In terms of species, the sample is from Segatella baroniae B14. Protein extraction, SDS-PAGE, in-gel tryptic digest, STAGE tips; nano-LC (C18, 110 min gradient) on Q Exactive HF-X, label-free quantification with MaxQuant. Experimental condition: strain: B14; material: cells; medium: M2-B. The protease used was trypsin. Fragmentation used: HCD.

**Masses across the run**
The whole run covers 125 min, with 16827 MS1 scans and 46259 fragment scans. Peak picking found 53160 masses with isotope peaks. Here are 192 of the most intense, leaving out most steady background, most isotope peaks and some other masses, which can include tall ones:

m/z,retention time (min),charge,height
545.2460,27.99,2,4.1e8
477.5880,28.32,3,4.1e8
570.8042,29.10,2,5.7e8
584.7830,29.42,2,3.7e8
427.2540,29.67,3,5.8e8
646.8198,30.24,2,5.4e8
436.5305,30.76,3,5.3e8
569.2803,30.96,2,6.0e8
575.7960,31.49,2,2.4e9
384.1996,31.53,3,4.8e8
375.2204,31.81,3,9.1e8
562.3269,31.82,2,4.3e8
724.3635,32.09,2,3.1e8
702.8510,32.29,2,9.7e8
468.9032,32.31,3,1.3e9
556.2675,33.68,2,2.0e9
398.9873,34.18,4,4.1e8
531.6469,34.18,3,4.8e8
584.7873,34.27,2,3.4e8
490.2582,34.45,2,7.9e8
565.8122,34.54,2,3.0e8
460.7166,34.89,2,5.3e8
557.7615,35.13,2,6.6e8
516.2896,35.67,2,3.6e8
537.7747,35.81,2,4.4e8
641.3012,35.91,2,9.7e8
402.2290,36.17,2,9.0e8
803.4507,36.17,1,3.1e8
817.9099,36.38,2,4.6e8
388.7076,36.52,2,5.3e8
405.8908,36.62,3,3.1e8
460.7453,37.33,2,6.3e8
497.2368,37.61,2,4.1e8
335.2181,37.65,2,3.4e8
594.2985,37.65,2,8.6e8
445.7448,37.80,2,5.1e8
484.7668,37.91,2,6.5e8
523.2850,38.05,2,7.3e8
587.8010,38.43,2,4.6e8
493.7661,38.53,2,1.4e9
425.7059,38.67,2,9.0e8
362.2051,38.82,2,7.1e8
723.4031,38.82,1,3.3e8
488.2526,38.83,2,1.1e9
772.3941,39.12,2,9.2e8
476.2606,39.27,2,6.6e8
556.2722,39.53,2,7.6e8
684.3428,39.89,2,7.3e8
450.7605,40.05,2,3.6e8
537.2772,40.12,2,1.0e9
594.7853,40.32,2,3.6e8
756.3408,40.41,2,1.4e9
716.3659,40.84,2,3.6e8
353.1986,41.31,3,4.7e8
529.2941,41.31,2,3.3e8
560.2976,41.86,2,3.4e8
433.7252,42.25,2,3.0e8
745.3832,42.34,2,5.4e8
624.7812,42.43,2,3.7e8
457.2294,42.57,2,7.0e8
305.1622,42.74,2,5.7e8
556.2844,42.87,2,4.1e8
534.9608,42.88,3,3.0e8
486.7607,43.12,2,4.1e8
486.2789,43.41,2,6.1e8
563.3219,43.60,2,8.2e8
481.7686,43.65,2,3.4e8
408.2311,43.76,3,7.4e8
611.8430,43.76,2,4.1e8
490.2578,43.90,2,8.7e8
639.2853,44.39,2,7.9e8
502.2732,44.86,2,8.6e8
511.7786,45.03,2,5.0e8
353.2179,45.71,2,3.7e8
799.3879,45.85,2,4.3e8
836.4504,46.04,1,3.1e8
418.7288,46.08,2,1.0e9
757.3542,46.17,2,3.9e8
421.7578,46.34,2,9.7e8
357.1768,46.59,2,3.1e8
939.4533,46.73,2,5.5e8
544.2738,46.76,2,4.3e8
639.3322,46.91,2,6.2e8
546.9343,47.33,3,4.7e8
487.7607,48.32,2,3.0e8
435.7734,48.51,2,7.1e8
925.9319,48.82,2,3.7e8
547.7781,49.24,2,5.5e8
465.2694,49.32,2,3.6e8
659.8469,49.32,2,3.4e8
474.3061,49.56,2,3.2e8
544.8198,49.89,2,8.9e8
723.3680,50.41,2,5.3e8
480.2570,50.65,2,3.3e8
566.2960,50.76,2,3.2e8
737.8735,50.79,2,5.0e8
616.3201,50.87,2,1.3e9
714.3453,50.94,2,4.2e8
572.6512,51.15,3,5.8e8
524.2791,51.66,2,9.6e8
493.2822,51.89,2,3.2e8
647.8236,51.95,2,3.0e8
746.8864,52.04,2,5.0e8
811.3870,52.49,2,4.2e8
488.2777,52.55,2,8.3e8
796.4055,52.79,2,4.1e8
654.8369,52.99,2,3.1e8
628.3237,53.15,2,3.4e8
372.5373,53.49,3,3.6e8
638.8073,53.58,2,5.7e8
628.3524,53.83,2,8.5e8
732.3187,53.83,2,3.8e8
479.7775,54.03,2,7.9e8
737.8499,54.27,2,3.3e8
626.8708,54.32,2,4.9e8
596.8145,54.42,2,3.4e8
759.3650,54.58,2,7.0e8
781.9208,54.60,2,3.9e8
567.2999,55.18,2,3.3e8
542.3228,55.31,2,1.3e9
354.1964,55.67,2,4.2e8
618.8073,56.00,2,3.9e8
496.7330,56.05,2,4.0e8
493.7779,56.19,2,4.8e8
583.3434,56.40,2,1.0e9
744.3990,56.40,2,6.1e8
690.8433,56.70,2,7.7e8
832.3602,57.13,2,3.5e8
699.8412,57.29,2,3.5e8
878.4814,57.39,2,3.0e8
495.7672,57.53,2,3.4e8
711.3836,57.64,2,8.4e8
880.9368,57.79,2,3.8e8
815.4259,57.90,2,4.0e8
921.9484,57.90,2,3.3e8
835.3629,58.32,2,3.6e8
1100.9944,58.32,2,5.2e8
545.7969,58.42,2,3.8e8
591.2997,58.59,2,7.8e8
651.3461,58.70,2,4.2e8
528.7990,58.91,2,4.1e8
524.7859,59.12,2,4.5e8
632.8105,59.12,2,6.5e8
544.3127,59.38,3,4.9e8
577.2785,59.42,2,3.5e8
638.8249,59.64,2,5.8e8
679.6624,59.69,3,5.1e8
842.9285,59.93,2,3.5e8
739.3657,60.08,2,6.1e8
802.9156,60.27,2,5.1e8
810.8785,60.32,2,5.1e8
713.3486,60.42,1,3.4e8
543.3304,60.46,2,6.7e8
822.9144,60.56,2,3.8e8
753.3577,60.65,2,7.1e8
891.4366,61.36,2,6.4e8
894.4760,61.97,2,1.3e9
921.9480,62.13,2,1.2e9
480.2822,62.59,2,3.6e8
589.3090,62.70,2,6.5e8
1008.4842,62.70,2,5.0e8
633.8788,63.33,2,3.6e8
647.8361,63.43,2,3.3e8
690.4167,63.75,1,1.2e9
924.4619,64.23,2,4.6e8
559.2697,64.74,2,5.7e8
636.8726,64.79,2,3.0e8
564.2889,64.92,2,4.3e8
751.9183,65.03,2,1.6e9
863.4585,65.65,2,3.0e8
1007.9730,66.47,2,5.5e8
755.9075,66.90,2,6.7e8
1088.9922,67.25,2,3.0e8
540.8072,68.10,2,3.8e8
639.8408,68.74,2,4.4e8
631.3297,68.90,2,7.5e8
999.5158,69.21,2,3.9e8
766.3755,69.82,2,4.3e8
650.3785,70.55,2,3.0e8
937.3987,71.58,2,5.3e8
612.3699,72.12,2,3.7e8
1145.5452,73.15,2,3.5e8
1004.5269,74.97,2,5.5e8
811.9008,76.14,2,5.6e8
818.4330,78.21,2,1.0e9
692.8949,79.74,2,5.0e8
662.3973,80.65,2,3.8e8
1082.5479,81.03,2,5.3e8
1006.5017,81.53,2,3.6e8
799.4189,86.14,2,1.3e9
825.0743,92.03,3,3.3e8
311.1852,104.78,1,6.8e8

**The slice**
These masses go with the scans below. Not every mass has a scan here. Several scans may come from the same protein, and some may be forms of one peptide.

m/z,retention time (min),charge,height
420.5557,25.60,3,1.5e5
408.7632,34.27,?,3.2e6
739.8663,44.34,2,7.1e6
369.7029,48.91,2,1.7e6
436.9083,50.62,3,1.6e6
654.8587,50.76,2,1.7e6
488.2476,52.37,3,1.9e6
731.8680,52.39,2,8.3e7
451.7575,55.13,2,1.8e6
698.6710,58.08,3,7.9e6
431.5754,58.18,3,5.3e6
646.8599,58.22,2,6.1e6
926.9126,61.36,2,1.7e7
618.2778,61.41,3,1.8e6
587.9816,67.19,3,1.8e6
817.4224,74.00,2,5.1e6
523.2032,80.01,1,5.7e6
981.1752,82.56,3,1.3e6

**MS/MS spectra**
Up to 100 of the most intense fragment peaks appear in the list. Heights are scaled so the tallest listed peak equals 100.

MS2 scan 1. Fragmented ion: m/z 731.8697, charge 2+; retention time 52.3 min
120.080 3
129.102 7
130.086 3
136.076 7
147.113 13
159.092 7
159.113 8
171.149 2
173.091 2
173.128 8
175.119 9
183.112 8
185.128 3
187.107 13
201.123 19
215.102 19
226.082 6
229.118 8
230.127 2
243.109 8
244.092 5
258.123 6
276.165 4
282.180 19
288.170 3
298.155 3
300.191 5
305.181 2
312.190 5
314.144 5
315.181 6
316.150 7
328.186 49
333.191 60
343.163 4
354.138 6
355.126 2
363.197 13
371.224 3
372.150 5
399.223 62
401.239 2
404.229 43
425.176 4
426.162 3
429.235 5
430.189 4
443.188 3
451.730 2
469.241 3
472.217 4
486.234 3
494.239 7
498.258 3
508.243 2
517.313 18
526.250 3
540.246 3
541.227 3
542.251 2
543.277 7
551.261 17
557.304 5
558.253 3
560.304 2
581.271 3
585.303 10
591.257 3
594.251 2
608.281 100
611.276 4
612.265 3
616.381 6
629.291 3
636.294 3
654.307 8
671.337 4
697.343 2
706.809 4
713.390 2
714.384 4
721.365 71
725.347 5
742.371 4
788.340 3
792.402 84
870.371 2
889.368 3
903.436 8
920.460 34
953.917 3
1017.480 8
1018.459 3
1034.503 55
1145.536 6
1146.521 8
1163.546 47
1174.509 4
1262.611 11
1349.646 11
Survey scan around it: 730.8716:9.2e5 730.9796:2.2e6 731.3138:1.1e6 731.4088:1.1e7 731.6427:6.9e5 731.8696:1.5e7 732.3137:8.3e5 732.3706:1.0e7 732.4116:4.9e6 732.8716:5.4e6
Peak identities:
mz,ion
159.113,int SV-CO
173.128,a2
175.119,y1
183.112,b2-H2O
185.128,int AL
187.107,int SV
201.123,b2
226.082,int EN-H2O
229.118,int VE
243.109,int NQ
244.092,int EN
276.165,y2
282.180,b3-H2O
300.191,b3
314.144,int NQA
316.150,int SVE
343.163,int VEN
354.138,int ENQ-H2O
363.197,y3
372.150,int ENQ
401.239,a4
429.235,b4
430.189,int SVEN
443.188,int ENQA
451.730,y9-H2O++
494.239,y4
526.250,b5-NH3
543.277,b5
551.261,y5
591.257,y6-NH3
608.281,y6
654.307,b6-NH3
671.337,b6
721.365,y7
725.347,b7-NH3
742.371,b7
792.402,y8
903.436,y9-NH3
920.460,y9
1017.480,y10-NH3
1034.503,y10
1145.536,y11-H2O
1146.521,y11-NH3
1163.546,y11
1262.611,y12
1349.646,y13
Best candidate: ISVENQALGGMSTR [0.99]
From: Lipolytic enzyme, G-D-S-L family (PBR_1745, D8DYC4, Segatella baroniae)

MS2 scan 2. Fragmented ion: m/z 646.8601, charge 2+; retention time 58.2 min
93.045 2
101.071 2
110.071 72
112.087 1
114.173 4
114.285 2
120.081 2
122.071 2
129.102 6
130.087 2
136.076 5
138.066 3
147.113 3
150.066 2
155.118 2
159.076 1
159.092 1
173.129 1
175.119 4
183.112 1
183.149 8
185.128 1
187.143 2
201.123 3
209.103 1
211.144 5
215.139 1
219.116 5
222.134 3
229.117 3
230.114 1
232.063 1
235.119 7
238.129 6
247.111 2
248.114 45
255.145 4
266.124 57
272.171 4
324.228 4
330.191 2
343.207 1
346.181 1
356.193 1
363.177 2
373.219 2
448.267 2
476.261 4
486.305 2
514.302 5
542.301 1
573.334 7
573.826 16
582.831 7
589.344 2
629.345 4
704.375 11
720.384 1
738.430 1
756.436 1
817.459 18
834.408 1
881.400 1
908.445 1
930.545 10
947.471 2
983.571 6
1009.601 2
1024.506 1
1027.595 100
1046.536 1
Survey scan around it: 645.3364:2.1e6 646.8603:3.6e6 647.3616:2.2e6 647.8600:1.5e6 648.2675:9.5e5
Peak identities:
mz,ion
101.071,a2
110.071,immonium H
112.087,immonium R-NH3
173.129,int SL-CO
175.119,y1
183.112,int SL-H2O
183.149,int PI-CO
187.143,int LT-CO
201.123,int SL
209.103,int AH
211.144,int PI
215.139,int LT
235.119,int HP
238.129,a3
248.114,b3-H2O
255.145,y2-NH3
266.124,b3
272.171,y2
324.228,int PIL
356.193,y3-NH3
363.177,b4
373.219,y3
448.267,a5
476.261,b5
486.305,y4
514.302,y9++
542.301,int PILMS
573.334,y5
573.826,y10-H2O++
582.831,y10++
589.344,b6
704.375,y6
720.384,b7
817.459,y7
930.545,y8
1027.595,y9
Best candidate: GAHPILMSLTPR [0.99]
From: Lipolytic enzyme, G-D-S-L family (PBR_1745, D8DYC4, Segatella baroniae)

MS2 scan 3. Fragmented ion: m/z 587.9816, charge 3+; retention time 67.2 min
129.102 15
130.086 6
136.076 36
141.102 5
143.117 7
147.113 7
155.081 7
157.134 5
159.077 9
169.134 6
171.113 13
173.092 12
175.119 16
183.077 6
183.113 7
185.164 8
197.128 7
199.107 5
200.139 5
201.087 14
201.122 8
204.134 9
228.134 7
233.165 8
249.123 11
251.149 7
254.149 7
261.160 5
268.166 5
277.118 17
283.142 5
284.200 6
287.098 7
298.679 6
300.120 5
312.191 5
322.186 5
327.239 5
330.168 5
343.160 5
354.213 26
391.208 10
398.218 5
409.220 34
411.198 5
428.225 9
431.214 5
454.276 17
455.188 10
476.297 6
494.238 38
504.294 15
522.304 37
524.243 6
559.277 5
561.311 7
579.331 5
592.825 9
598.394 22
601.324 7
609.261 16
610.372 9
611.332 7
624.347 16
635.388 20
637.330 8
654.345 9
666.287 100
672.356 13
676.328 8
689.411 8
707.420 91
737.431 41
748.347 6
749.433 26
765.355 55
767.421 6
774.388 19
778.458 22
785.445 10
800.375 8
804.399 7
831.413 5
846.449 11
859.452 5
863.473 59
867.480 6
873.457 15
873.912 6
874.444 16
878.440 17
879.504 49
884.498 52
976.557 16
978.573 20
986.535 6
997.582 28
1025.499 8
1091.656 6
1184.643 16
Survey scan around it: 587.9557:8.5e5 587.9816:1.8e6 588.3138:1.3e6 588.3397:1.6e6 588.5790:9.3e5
Peak identities:
mz,ion
175.119,y1
283.142,b3-NH3
411.198,b4-NH3
428.225,b4
431.214,y8-NH3++
494.238,y4
609.261,y5
624.347,b6
666.287,y6
737.431,b7
765.355,y7
878.440,y8
884.498,b8
997.582,b9
1025.499,y9
Best candidate: KGNQPVLFLVGN[Deamidated]STMR [0.99]
From: Lipolytic enzyme, G-D-S-L family (PBR_1745, D8DYC4, Segatella baroniae)

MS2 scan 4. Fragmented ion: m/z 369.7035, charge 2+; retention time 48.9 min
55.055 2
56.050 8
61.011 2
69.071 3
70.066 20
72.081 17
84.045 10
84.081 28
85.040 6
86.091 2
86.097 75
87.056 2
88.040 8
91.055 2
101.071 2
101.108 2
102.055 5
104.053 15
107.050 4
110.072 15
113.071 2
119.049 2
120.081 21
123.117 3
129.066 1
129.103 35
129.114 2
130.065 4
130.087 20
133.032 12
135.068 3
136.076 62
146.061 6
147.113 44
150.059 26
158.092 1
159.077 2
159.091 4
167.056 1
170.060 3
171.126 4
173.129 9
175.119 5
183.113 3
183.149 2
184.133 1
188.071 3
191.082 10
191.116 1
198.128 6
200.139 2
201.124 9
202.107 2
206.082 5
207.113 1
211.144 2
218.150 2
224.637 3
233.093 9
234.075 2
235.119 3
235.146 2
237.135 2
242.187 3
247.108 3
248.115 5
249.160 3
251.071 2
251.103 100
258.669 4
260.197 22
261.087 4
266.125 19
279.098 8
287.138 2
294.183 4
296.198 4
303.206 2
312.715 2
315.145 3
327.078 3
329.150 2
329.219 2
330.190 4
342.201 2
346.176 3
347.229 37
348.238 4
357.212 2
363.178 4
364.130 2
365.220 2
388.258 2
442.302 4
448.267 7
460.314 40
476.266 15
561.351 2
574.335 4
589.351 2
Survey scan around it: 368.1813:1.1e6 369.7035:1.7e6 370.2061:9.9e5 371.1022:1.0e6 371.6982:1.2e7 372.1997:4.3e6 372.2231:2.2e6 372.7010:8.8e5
Relative to scan 2, the neutral mass is about 554.31 Da lighter. Recurring here: that scan's b3, b4, b5 and b6. Shifted by that mass: that scan's y6 to 150.059 (y1 here).
Peak identities:
mz,ion
70.066,immonium P
86.097,immonium L/I
101.071,a2
104.053,immonium M
110.072,immonium H
129.066,b2
150.059,y1
248.115,b3-H2O
266.125,b3
363.178,b4
448.267,a5
476.266,b5
561.351,a6
589.351,b6
Best candidate: GAHPILM [0.50]
From: Lipolytic enzyme, G-D-S-L family (PBR_1745, D8DYC4, Segatella baroniae), if the peptide is right

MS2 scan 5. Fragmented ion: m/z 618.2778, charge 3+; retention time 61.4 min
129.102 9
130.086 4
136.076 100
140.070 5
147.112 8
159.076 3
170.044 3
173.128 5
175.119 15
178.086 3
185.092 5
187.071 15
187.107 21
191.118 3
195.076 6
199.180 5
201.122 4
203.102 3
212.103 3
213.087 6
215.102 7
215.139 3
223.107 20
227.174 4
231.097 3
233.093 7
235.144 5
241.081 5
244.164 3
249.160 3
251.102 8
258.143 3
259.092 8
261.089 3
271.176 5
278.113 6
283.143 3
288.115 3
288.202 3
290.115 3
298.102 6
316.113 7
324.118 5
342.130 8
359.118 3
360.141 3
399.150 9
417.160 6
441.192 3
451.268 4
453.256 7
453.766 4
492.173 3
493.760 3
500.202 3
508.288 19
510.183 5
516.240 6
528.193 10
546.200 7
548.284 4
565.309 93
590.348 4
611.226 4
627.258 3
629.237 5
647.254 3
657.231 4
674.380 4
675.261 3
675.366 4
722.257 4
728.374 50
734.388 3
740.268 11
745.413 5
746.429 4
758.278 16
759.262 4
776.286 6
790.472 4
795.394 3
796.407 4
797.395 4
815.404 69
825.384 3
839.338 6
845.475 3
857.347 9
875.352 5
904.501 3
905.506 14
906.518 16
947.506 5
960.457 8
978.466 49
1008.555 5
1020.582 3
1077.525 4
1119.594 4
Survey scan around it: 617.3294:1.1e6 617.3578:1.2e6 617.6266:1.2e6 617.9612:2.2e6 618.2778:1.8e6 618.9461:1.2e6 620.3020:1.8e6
Peak identities:
mz,ion
136.076,immonium Y
159.076,int TG
173.128,int TV-CO
175.119,y1
187.071,int GE
201.122,int TV
203.102,a2
213.087,b2-H2O
223.107,int YS-CO
231.097,b2
233.093,int YS-H2O
241.081,int EE-H2O
251.102,int YS
259.092,int EE
271.176,y2-NH3
278.113,int YGG
288.202,y2
298.102,int GEE-H2O
316.113,int GEE
342.130,int EET-H2O
360.141,int EET
399.150,b4-H2O
417.160,b4
451.268,y3
508.288,y4
528.193,b5-H2O
546.200,b5
548.284,y5-NH3
565.309,y5
657.231,b6-H2O
728.374,y6
758.278,b7-H2O
776.286,b7
797.395,y7-H2O
815.404,y7
857.347,b8-H2O
960.457,y8-H2O
978.466,y8
1077.525,y9
Best candidate: ETGEEETVYSYGGYLR [0.98]
From: Lipolytic enzyme, G-D-S-L family (PBR_1745, D8DYC4, Segatella baroniae)

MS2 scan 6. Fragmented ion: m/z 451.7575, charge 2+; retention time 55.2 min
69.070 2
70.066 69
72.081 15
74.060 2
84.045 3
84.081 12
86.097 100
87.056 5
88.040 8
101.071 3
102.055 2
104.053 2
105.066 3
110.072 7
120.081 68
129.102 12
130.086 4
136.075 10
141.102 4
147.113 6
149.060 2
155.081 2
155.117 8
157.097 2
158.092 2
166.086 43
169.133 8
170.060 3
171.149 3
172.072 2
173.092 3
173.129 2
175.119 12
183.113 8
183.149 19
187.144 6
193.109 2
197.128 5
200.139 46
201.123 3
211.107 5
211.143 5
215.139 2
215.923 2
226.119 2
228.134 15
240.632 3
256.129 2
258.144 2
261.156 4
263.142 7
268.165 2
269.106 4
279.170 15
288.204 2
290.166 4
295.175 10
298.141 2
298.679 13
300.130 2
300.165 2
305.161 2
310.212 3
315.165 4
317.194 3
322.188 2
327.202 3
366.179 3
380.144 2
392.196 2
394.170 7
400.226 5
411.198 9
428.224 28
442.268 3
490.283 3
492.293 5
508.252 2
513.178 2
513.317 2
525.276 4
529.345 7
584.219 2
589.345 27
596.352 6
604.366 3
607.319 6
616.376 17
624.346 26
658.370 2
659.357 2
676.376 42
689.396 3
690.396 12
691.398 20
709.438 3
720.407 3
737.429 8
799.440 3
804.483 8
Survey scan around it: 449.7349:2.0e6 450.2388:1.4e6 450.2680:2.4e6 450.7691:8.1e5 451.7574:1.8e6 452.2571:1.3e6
Relative to scan 3, the neutral mass is about 859.42 Da lighter. Recurring here: that scan's b4, b6 and b7.
Peak identities:
mz,ion
70.066,immonium P
72.081,immonium V
84.045,immonium Q-NH3
84.081,immonium K-NH3
86.097,immonium L/I
87.056,immonium N
101.071,immonium Q
120.081,immonium F
166.086,y1
169.133,int PV-CO
172.072,int GN
197.128,int PV
226.119,int QP
263.142,b5++
279.170,y2
300.130,int GNQ
300.165,b3
310.212,int PVL
411.198,b4-NH3
428.224,b4
508.252,b5-NH3
525.276,b5
596.352,a6
607.319,b6-NH3
624.346,b6
709.438,a7
720.407,b7-NH3
737.429,b7
Best candidate: KGNQPVLF [0.95]
From: Lipolytic enzyme, G-D-S-L family (PBR_1745, D8DYC4, Segatella baroniae)

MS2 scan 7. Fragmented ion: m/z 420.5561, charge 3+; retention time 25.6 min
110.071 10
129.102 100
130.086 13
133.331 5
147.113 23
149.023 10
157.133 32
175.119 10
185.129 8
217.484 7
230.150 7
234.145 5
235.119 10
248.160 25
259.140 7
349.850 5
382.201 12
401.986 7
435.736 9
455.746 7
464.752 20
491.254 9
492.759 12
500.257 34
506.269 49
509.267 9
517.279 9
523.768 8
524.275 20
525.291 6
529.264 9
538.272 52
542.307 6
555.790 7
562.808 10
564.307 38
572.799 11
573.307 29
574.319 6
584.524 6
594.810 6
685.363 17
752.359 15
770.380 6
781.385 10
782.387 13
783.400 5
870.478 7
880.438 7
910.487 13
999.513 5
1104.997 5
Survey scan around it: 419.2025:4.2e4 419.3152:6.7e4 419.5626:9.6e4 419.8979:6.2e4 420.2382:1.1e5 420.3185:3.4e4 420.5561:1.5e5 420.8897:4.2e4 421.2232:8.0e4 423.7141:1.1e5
Peak identities:
mz,ion
157.133,a2
175.119,y1
185.129,b2
259.140,y5++
455.746,y9-H2O++
464.752,y9++
506.269,y10-CH4SO++
517.279,y5
529.264,y10-H2O++
538.272,y10++
594.810,y11++
685.363,y7
880.438,b9-NH3
910.487,y9-H2O
Best candidate: ALM[Oxidation]SRPAPGSTR [0.95]
From: Lipolytic enzyme, G-D-S-L family (PBR_1745, D8DYC4, Segatella baroniae)

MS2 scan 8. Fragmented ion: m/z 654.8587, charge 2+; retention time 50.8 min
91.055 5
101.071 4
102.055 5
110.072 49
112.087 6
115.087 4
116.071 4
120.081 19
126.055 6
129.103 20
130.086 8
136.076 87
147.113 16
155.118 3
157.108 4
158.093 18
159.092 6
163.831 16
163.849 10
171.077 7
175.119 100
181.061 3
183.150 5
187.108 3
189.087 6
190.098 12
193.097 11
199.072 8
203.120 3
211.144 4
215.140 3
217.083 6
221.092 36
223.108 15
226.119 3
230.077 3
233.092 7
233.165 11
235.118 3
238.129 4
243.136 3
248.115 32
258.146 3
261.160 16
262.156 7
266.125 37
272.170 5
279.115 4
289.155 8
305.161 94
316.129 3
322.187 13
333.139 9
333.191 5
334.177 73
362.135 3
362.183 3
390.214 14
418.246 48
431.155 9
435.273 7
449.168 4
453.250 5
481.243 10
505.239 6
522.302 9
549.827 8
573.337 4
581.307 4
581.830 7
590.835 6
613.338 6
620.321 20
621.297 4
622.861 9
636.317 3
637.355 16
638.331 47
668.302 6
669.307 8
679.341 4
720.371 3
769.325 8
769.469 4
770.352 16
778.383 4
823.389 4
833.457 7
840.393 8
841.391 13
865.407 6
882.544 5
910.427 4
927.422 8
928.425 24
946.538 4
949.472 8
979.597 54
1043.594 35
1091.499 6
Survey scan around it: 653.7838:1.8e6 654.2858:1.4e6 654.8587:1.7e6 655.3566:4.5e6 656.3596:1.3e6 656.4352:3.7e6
Relative to scan 2, the neutral mass is about 16.00 Da heavier. Recurring here: that scan's b3, y1, y2 and y5. Moved by the same mass, divided by the ion's charge: scan 2's y6 to 720.371, y7 to 833.457, y8 to 946.538, y9 to 1043.594, y9++ to 522.302.
Peak identities:
mz,ion
101.071,a2
110.072,immonium H
112.087,immonium R-NH3
157.108,y1-H2O
158.093,y1-NH3
175.119,y1
238.129,a3
248.115,b3-H2O
266.125,b3
272.170,y2
522.302,y9++
573.337,y5
581.830,y10-H2O++
590.835,y10++
622.861,parent-CH4SO++
720.371,y6
833.457,y7
882.544,y8-CH4SO
946.538,y8
979.597,y9-CH4SO
1043.594,y9
Best candidate: GAHPILM[Oxidation]SLTPR [0.99]
From: Lipolytic enzyme, G-D-S-L family (PBR_1745, D8DYC4, Segatella baroniae)

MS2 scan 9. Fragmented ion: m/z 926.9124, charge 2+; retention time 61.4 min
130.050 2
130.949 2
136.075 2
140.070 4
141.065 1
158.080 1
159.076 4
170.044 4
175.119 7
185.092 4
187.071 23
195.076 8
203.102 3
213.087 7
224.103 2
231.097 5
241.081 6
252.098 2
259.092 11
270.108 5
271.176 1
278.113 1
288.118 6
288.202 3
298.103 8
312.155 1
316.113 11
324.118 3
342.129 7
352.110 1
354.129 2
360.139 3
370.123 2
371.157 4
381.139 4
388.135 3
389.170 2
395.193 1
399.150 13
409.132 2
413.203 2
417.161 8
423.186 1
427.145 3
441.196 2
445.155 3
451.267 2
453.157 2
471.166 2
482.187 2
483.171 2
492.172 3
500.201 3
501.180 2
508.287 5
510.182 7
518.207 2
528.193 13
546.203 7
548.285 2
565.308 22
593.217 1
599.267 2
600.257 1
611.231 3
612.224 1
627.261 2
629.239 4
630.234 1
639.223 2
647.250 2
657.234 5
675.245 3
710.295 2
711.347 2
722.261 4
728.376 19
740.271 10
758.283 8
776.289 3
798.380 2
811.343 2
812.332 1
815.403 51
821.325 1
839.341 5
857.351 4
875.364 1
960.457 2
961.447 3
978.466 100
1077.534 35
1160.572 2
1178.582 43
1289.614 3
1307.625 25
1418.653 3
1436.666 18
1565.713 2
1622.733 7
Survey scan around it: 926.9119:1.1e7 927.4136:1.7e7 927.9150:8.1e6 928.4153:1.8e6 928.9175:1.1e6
Same neutral mass as scan 5, at another charge and at about the same time. Recurring here: that scan's y2, y3, y4, y5, y6, y7, y8 and y9.
Peak identities:
mz,ion
136.075,immonium Y
141.065,int TG-H2O
159.076,int TG
175.119,y1
187.071,int GE
203.102,a2
213.087,b2-H2O
231.097,b2
241.081,int EE-H2O
259.092,int EE
270.108,b3-H2O
271.176,y2-NH3
278.113,int YGG
288.118,b3
288.202,y2
298.103,int GEE-H2O
316.113,int GEE
342.129,int EET-H2O
360.139,int EET
370.123,int EEE-H2O
388.135,int EEE
399.150,b4-H2O
417.161,b4
445.155,int GEEE
451.267,y3
508.287,y4
518.207,a5
528.193,b5-H2O
546.203,b5
548.285,y5-NH3
565.308,y5
647.250,a6
657.234,b6-H2O
675.245,b6
711.347,y6-NH3
728.376,y6
758.283,b7-H2O
776.289,b7
798.380,y7-NH3
815.403,y7
857.351,b8-H2O
875.364,b8
960.457,y8-H2O
961.447,y8-NH3
978.466,y8
1077.534,y9
1160.572,y10-H2O
1178.582,y10
1289.614,y11-H2O
1307.625,y11
1418.653,y12-H2O
1436.666,y12
1565.713,y13
1622.733,y14
Best candidate: ETGEEETVYSYGGYLR [0.99]
From: Lipolytic enzyme, G-D-S-L family (PBR_1745, D8DYC4, Segatella baroniae)

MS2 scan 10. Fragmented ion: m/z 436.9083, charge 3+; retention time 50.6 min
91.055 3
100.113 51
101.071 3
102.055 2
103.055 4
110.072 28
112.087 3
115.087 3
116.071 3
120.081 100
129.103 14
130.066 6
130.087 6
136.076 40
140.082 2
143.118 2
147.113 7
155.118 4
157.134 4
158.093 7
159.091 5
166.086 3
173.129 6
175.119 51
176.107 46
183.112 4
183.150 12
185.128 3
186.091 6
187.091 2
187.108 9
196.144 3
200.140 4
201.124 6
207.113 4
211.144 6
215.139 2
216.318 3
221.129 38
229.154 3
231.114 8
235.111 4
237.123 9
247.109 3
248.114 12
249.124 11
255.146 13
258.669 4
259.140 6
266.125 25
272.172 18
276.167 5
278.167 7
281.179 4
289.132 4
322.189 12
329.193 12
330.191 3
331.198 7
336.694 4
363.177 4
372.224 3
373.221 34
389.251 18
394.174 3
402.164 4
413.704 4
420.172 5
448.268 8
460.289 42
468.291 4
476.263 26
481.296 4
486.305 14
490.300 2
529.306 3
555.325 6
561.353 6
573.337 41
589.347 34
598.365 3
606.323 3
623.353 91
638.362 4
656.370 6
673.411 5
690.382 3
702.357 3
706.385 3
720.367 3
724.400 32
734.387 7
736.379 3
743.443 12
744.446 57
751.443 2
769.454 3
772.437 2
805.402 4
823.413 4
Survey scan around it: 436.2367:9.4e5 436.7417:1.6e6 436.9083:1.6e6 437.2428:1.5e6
The same neutral mass as scan 8, in a different charge state and at about the same time. Shared peaks include scan 8's b3, y1, y2, y5 and y6.
Peak identities:
mz,ion
101.071,a2
110.072,immonium H
112.087,immonium R-NH3
158.093,y1-NH3
175.119,y1
248.114,b3-H2O
255.146,y2-NH3
266.125,b3
272.172,y2
278.167,y5-H2O++
363.177,b4
373.221,y3
448.268,a5
468.291,y4-H2O
476.263,b5
486.305,y4
555.325,y5-H2O
561.353,a6
573.337,y5
589.347,b6
656.370,y6-CH4SO
702.357,y6-H2O
720.367,y6
736.379,b7
769.454,y7-CH4SO
805.402,b8-H2O
823.413,b8
Best candidate: GAHPILM[Oxidation]SLTPR [0.99]
From: Lipolytic enzyme, G-D-S-L family (PBR_1745, D8DYC4, Segatella baroniae)
Likely co-fragmented peptide: FTYALTR, 2+, precursor 436.24. Ions: b2 249.124, y2 276.167, y3 389.251, y4 460.289, y5 623.353, y6 724.400

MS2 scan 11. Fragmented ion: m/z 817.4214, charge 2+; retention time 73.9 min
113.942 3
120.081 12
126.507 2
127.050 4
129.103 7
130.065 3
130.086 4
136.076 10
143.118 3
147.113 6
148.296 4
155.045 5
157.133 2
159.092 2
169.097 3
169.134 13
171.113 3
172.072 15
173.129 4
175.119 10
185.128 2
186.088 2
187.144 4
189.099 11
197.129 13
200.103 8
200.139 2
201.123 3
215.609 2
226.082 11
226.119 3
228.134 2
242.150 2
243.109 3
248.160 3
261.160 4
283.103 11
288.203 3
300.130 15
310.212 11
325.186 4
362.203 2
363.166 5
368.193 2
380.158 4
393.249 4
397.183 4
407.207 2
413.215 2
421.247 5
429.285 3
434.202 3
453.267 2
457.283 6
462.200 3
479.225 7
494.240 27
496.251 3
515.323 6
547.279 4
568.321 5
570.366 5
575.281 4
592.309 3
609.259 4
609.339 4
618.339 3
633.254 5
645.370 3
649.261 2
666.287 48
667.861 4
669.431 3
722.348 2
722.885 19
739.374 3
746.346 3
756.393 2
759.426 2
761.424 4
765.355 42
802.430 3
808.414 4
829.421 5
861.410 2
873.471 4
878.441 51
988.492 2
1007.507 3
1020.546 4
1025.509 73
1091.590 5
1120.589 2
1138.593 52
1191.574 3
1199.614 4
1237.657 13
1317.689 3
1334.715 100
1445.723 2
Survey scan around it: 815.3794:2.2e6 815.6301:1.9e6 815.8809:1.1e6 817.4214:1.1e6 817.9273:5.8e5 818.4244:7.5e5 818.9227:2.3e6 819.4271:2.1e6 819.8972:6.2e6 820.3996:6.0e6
Against scan 3, this peptide measures about 128.09 Da lighter. The peaks in common include that scan's y1, y4, y6, y7, y8 and y9. Moved by the same mass: scan 3's b4 to 300.130 (b3 here), b6 to 496.251 (b5 here), b7 to 609.339 (b6 here).
Peak identities:
mz,ion
120.081,immonium F
155.045,b2-NH3
169.134,int PV-CO
172.072,b2
175.119,y1
197.129,int PV
226.119,int QP
243.109,int NQ
261.160,int LF
283.103,b3-NH3
300.130,b3
310.212,int PVL
325.186,int QPV
380.158,b4-NH3
397.183,b4
407.207,y3
457.283,int PVLF
479.225,b5-NH3
494.240,y4
496.251,b5
570.366,int PVLFL
592.309,b6-NH3
609.339,b6
649.261,y6-NH3
666.287,y6
667.861,y12++
669.431,int PVLFLV
722.885,y13-H2O++
739.374,b7-NH3
765.355,y7
808.414,parent-H2O++
861.410,y8-NH3
878.441,y8
1007.507,y9-H2O
1025.509,y9
1120.589,y10-H2O
1138.593,y10
1237.657,y11
1317.689,y12-NH3
1334.715,y12
Best candidate: GNQPVLFLVGN[Deamidated]STMR [0.99]
From: Lipolytic enzyme, G-D-S-L family (PBR_1745, D8DYC4, Segatella baroniae)

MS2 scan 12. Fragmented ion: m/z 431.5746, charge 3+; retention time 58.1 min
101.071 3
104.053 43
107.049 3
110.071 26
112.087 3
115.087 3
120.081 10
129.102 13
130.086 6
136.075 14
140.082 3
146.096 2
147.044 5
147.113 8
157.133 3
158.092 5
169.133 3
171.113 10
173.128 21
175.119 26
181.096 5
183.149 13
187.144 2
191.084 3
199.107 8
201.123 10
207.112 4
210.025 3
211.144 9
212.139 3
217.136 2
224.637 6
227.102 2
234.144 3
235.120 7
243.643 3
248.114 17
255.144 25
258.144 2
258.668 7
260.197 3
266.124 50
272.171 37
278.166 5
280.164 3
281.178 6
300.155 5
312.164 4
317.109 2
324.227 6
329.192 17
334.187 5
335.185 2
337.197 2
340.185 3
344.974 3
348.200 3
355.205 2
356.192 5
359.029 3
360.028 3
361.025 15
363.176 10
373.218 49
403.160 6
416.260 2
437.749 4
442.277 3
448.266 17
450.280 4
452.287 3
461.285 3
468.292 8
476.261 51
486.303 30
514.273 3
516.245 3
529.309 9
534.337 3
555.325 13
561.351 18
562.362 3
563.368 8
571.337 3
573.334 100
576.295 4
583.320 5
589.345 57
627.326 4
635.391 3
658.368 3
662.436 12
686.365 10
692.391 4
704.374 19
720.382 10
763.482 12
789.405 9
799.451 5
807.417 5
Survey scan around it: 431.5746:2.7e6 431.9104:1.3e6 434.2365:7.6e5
The same neutral mass as scan 2, in a different charge state and at about the same time. The peaks in common include that scan's b6, b7, y1, y2, y3, y4, y5 and y6.
Peak identities:
mz,ion
101.071,a2
104.053,immonium M
110.071,immonium H
112.087,immonium R-NH3
158.092,y1-NH3
171.113,int TP-CO
173.128,int SL-CO
175.119,y1
181.096,int TP-H2O
183.149,int PI-CO
199.107,int TP
201.123,int SL
211.144,int PI
235.120,int HP
248.114,b3-H2O
255.144,y2-NH3
266.124,b3
272.171,y2
278.166,y5-H2O++
324.227,int PIL
335.185,a4
348.200,int HPI
355.205,y3-H2O
356.192,y3-NH3
363.176,b4
373.218,y3
448.266,a5
461.285,int HPIL
468.292,y4-H2O
476.261,b5
486.303,y4
555.325,y5-H2O
561.351,a6
571.337,b6-H2O
573.334,y5
589.345,b6
686.365,y6-H2O
692.391,a7
704.374,y6
720.382,b7
789.405,b8-H2O
799.451,y7-H2O
807.417,b8
Best candidate: GAHPILMSLTPR [0.99]
From: Lipolytic enzyme, G-D-S-L family (PBR_1745, D8DYC4, Segatella baroniae)

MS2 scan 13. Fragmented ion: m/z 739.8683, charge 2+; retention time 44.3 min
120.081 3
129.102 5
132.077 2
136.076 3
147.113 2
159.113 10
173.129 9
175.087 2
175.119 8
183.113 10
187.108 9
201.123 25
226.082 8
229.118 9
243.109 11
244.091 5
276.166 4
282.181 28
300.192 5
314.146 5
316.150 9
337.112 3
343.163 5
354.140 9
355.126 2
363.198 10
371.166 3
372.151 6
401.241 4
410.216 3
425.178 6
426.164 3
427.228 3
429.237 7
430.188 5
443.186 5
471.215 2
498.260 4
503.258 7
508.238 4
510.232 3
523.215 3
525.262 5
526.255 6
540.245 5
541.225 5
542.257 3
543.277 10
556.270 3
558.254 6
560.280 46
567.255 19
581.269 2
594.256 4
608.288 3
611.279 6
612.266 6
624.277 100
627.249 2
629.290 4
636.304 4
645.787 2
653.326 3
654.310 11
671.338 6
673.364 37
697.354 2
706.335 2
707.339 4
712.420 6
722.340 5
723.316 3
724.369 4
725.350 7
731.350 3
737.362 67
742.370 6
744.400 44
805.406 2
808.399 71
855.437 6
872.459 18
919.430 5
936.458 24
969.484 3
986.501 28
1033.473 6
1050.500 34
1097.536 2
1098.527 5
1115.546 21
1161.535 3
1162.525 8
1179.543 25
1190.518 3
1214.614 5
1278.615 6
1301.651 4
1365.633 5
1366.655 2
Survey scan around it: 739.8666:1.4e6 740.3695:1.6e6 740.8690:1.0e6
Compared with scan 1, the neutral mass is about 16.00 Da heavier. Shared peaks include that scan's b3, b4, b5, b6, b7, y1, y2 and y3. Moved by the same mass: that scan's y4 to 510.232, y5 to 567.255, y6 to 624.277, y7 to 737.362, y8 to 808.399.
Peak identities:
mz,ion
159.113,int SV-CO
173.129,a2
175.119,y1
183.113,b2-H2O
187.108,int SV
201.123,b2
226.082,int EN-H2O
229.118,int VE
243.109,int NQ
244.091,int EN
276.166,y2
282.181,b3-H2O
300.192,b3
314.146,int NQA
316.150,int SVE
343.163,int VEN
354.140,int ENQ-H2O
363.198,y3
372.151,int ENQ
401.241,a4
427.228,int NQAL
429.237,b4
443.186,int ENQA
503.258,y5-CH4SO
510.232,y4
525.262,b5-H2O
526.255,b5-NH3
543.277,b5
560.280,y6-CH4SO
567.255,y5
581.269,y11-H2O++
624.277,y6
653.326,b6-H2O
654.310,b6-NH3
671.338,b6
673.364,y7-CH4SO
724.369,b7-H2O
725.350,b7-NH3
731.350,parent-NH3++
737.362,y7
742.370,b7
744.400,y8-CH4SO
808.399,y8
872.459,y9-CH4SO
919.430,y9-NH3
936.458,y9
986.501,y10-CH4SO
1033.473,y10-NH3
1050.500,y10
1098.527,b11-H2O
1115.546,y11-CH4SO
1161.535,y11-H2O
1162.525,y11-NH3
1179.543,y11
1214.614,y12-CH4SO
1278.615,y12
1301.651,y13-CH4SO
1365.633,y13
Best candidate: ISVENQALGGM[Oxidation]STR [0.99]
From: Lipolytic enzyme, G-D-S-L family (PBR_1745, D8DYC4, Segatella baroniae)

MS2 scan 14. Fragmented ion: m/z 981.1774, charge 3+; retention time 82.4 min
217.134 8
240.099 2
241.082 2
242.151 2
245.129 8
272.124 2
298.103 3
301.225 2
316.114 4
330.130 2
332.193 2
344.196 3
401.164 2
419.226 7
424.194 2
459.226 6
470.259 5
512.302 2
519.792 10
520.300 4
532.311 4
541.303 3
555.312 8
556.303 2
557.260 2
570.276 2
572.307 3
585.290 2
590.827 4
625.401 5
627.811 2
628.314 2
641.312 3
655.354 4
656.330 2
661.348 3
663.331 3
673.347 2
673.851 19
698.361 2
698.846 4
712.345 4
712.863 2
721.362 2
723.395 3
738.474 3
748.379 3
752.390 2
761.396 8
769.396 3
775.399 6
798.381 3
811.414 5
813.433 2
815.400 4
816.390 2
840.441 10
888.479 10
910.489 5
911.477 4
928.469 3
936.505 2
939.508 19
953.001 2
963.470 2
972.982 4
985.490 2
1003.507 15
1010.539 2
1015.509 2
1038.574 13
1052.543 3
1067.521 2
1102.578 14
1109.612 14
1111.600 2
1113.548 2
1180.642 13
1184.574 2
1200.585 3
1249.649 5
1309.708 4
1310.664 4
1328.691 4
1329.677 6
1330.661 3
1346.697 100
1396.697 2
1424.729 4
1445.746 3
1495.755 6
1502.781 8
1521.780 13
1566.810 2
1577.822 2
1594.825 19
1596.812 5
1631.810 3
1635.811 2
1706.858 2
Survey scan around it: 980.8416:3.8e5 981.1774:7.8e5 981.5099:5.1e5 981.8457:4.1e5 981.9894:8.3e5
Peak identities:
mz,ion
217.134,int PF-CO
242.151,int AAV
245.129,int PF
272.124,int AAE
298.103,int EEG-H2O
316.114,int EEG
330.130,int AEE
332.193,y3
344.196,int VPF
401.164,int AAEE
419.226,y4
459.226,int PFVD
470.259,b9++
519.792,b10++
532.311,y5
555.312,b11++
572.307,int PFVDL
590.827,b12++
655.354,b13++
661.348,y6
673.851,y12++
698.361,b6
723.395,y13++
748.379,b15++
769.396,b7
775.399,y7
840.441,b8
888.479,y8
911.477,b18-NH3++
939.508,b9
985.490,y9-H2O
1003.507,y9
1038.574,b10
1102.578,y10
1109.612,b11
1113.548,y22-NH3++
1180.642,b12
1249.649,y11
1309.708,b13
1328.691,y12-H2O
1329.677,y12-NH3
1346.697,y12
1445.746,y13
1495.755,b15
1502.781,y14
1577.822,b16-NH3
1594.825,b16
1631.810,y15
Best candidate: KPQTGWAAVVAAEEGVPFVDLNEISGQK picked at isotope +1 [0.99]
From: Lipolytic enzyme, G-D-S-L family (PBR_1745, D8DYC4, Segatella baroniae)

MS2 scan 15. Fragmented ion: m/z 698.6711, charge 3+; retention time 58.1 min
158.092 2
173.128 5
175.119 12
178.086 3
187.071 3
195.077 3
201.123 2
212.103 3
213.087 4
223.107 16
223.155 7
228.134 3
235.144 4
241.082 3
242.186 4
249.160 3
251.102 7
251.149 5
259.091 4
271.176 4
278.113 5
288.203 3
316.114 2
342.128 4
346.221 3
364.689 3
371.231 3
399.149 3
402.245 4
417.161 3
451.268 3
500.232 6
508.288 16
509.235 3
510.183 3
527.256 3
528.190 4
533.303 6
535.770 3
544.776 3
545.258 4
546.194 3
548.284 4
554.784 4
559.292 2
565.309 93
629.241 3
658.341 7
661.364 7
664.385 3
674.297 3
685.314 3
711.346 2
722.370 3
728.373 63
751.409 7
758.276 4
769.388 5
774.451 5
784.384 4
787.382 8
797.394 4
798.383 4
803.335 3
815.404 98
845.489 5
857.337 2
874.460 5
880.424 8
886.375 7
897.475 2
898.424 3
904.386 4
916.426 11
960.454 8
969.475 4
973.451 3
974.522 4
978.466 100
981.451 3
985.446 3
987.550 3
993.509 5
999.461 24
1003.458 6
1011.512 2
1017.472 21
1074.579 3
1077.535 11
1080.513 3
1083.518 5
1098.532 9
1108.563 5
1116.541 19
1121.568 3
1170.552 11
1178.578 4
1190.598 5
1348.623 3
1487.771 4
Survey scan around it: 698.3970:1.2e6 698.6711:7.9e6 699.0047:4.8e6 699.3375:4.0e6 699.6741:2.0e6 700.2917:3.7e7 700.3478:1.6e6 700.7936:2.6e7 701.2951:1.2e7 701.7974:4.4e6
Against scan 5, this peptide measures about 241.18 Da heavier. Recurring here: that scan's y2, y3, y4, y5, y6, y7, y8 and y9. Shifted by that mass: that scan's b4 to 658.341 (b6 here), b5 to 787.382 (b7 here), b7 to 1017.472 (b9 here).
Peak identities:
mz,ion
158.092,y1-NH3
173.128,int TV-CO
175.119,y1
187.071,int GE
201.123,int TV
223.107,int YS-CO
241.082,int EE-H2O
242.186,b2
251.102,int YS
259.091,int EE
271.176,y2-NH3
278.113,int YGG
288.203,y2
316.114,int GEE
364.689,y6++
371.231,b3
417.161,int ETGE
451.268,y3
500.232,b9-H2O++
508.288,y4
509.235,b9++
548.284,y5-NH3
565.309,y5
658.341,b6
711.346,y6-NH3
728.373,y6
787.382,b7
797.394,y7-H2O
798.383,y7-NH3
815.404,y7
916.426,b8
960.454,b17++
978.466,y8
999.461,b9-H2O
1017.472,b9
1077.535,y9
1098.532,b10-H2O
1116.541,b10
1178.578,y10
1348.623,b12-H2O
Best candidate: IKETGEEETVYSYGGYLR [0.99]
From: Lipolytic enzyme, G-D-S-L family (PBR_1745, D8DYC4, Segatella baroniae)

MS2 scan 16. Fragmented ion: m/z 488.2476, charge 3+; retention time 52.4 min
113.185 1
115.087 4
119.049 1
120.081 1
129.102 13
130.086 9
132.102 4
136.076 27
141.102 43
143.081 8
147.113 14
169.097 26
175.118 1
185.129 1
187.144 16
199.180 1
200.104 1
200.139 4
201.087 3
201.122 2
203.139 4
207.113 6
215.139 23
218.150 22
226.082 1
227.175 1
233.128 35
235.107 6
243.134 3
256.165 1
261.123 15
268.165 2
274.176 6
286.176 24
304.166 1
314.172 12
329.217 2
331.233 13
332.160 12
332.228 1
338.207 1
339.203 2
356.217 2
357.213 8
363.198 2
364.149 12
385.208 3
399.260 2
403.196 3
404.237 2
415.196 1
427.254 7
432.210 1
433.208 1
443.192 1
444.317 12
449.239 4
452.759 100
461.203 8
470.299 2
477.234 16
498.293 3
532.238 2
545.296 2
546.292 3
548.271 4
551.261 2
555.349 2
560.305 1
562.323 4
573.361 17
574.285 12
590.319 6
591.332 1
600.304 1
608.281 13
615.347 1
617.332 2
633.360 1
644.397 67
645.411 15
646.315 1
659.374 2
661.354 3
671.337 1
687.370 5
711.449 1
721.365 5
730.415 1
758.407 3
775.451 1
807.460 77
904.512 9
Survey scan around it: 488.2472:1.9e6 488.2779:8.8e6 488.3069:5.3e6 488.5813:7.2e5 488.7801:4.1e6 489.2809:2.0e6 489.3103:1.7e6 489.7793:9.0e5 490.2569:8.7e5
The same neutral mass as scan 1, at another charge and at about the same time. The peaks in common include scan 1's b2, b6, y1, y3, y5, y6 and y7.
Peak identities:
mz,ion
175.118,y1
201.122,b2
363.198,y3
551.261,y5
608.281,y6
671.337,b6
721.365,y7
Best candidate: ISVENQALGGMSTR [0.90]
From: Lipolytic enzyme, G-D-S-L family (PBR_1745, D8DYC4, Segatella baroniae)
Likely co-fragmented peptide: APYAELIAK, 2+, precursor 488.28. Ions: y1 147.113, b2 169.097, y2 218.150, y3 331.233, b3 332.160, b4 403.196, y4 444.317, b5 532.238, y5 573.361, y6 644.397, b7 758.407, y7 807.460, y8 904.512

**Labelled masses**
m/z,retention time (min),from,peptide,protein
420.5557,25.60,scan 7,ALM[Oxidation]SRPAPGSTR,"Lipolytic enzyme, G-D-S-L family (D8DYC4)"
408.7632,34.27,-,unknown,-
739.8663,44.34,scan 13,ISVENQALGGM[Oxidation]STR,"Lipolytic enzyme, G-D-S-L family (D8DYC4)"
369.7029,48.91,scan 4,GAHPILM (uncertain),"Lipolytic enzyme, G-D-S-L family (D8DYC4), if the peptide is right"
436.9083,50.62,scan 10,GAHPILM[Oxidation]SLTPR,"Lipolytic enzyme, G-D-S-L family (D8DYC4)"
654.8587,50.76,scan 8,GAHPILM[Oxidation]SLTPR,"Lipolytic enzyme, G-D-S-L family (D8DYC4)"
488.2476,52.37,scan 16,ISVENQALGGMSTR,"Lipolytic enzyme, G-D-S-L family (D8DYC4)"
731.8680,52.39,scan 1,ISVENQALGGMSTR,"Lipolytic enzyme, G-D-S-L family (D8DYC4)"
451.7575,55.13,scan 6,KGNQPVLF,"Lipolytic enzyme, G-D-S-L family (D8DYC4)"
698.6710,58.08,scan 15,IKETGEEETVYSYGGYLR,"Lipolytic enzyme, G-D-S-L family (D8DYC4)"
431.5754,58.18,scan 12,GAHPILMSLTPR,"Lipolytic enzyme, G-D-S-L family (D8DYC4)"
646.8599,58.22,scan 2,GAHPILMSLTPR,"Lipolytic enzyme, G-D-S-L family (D8DYC4)"
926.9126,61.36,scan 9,ETGEEETVYSYGGYLR,"Lipolytic enzyme, G-D-S-L family (D8DYC4)"
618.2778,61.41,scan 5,ETGEEETVYSYGGYLR,"Lipolytic enzyme, G-D-S-L family (D8DYC4)"
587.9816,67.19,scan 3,KGNQPVLFLVGN[Deamidated]STMR,"Lipolytic enzyme, G-D-S-L family (D8DYC4)"
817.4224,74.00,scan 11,GNQPVLFLVGN[Deamidated]STMR,"Lipolytic enzyme, G-D-S-L family (D8DYC4)"
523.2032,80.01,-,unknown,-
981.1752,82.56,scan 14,KPQTGWAAVVAAEEGVPFVDLNEISGQK picked at isotope +1,"Lipolytic enzyme, G-D-S-L family (D8DYC4)"

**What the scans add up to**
- Scans 1, 2, 3, 5, 6, 7, 8, 9, 10, 11, 12, 13, 14, 15 and 16: 9 peptides of Lipolytic enzyme, G-D-S-L family (PBR_1745, D8DYC4, Segatella baroniae). These scans cover residues 38-65, 92-105, 158-175, 185-196 and 209-236 of its 535 residues. Scan 4 may belong here too.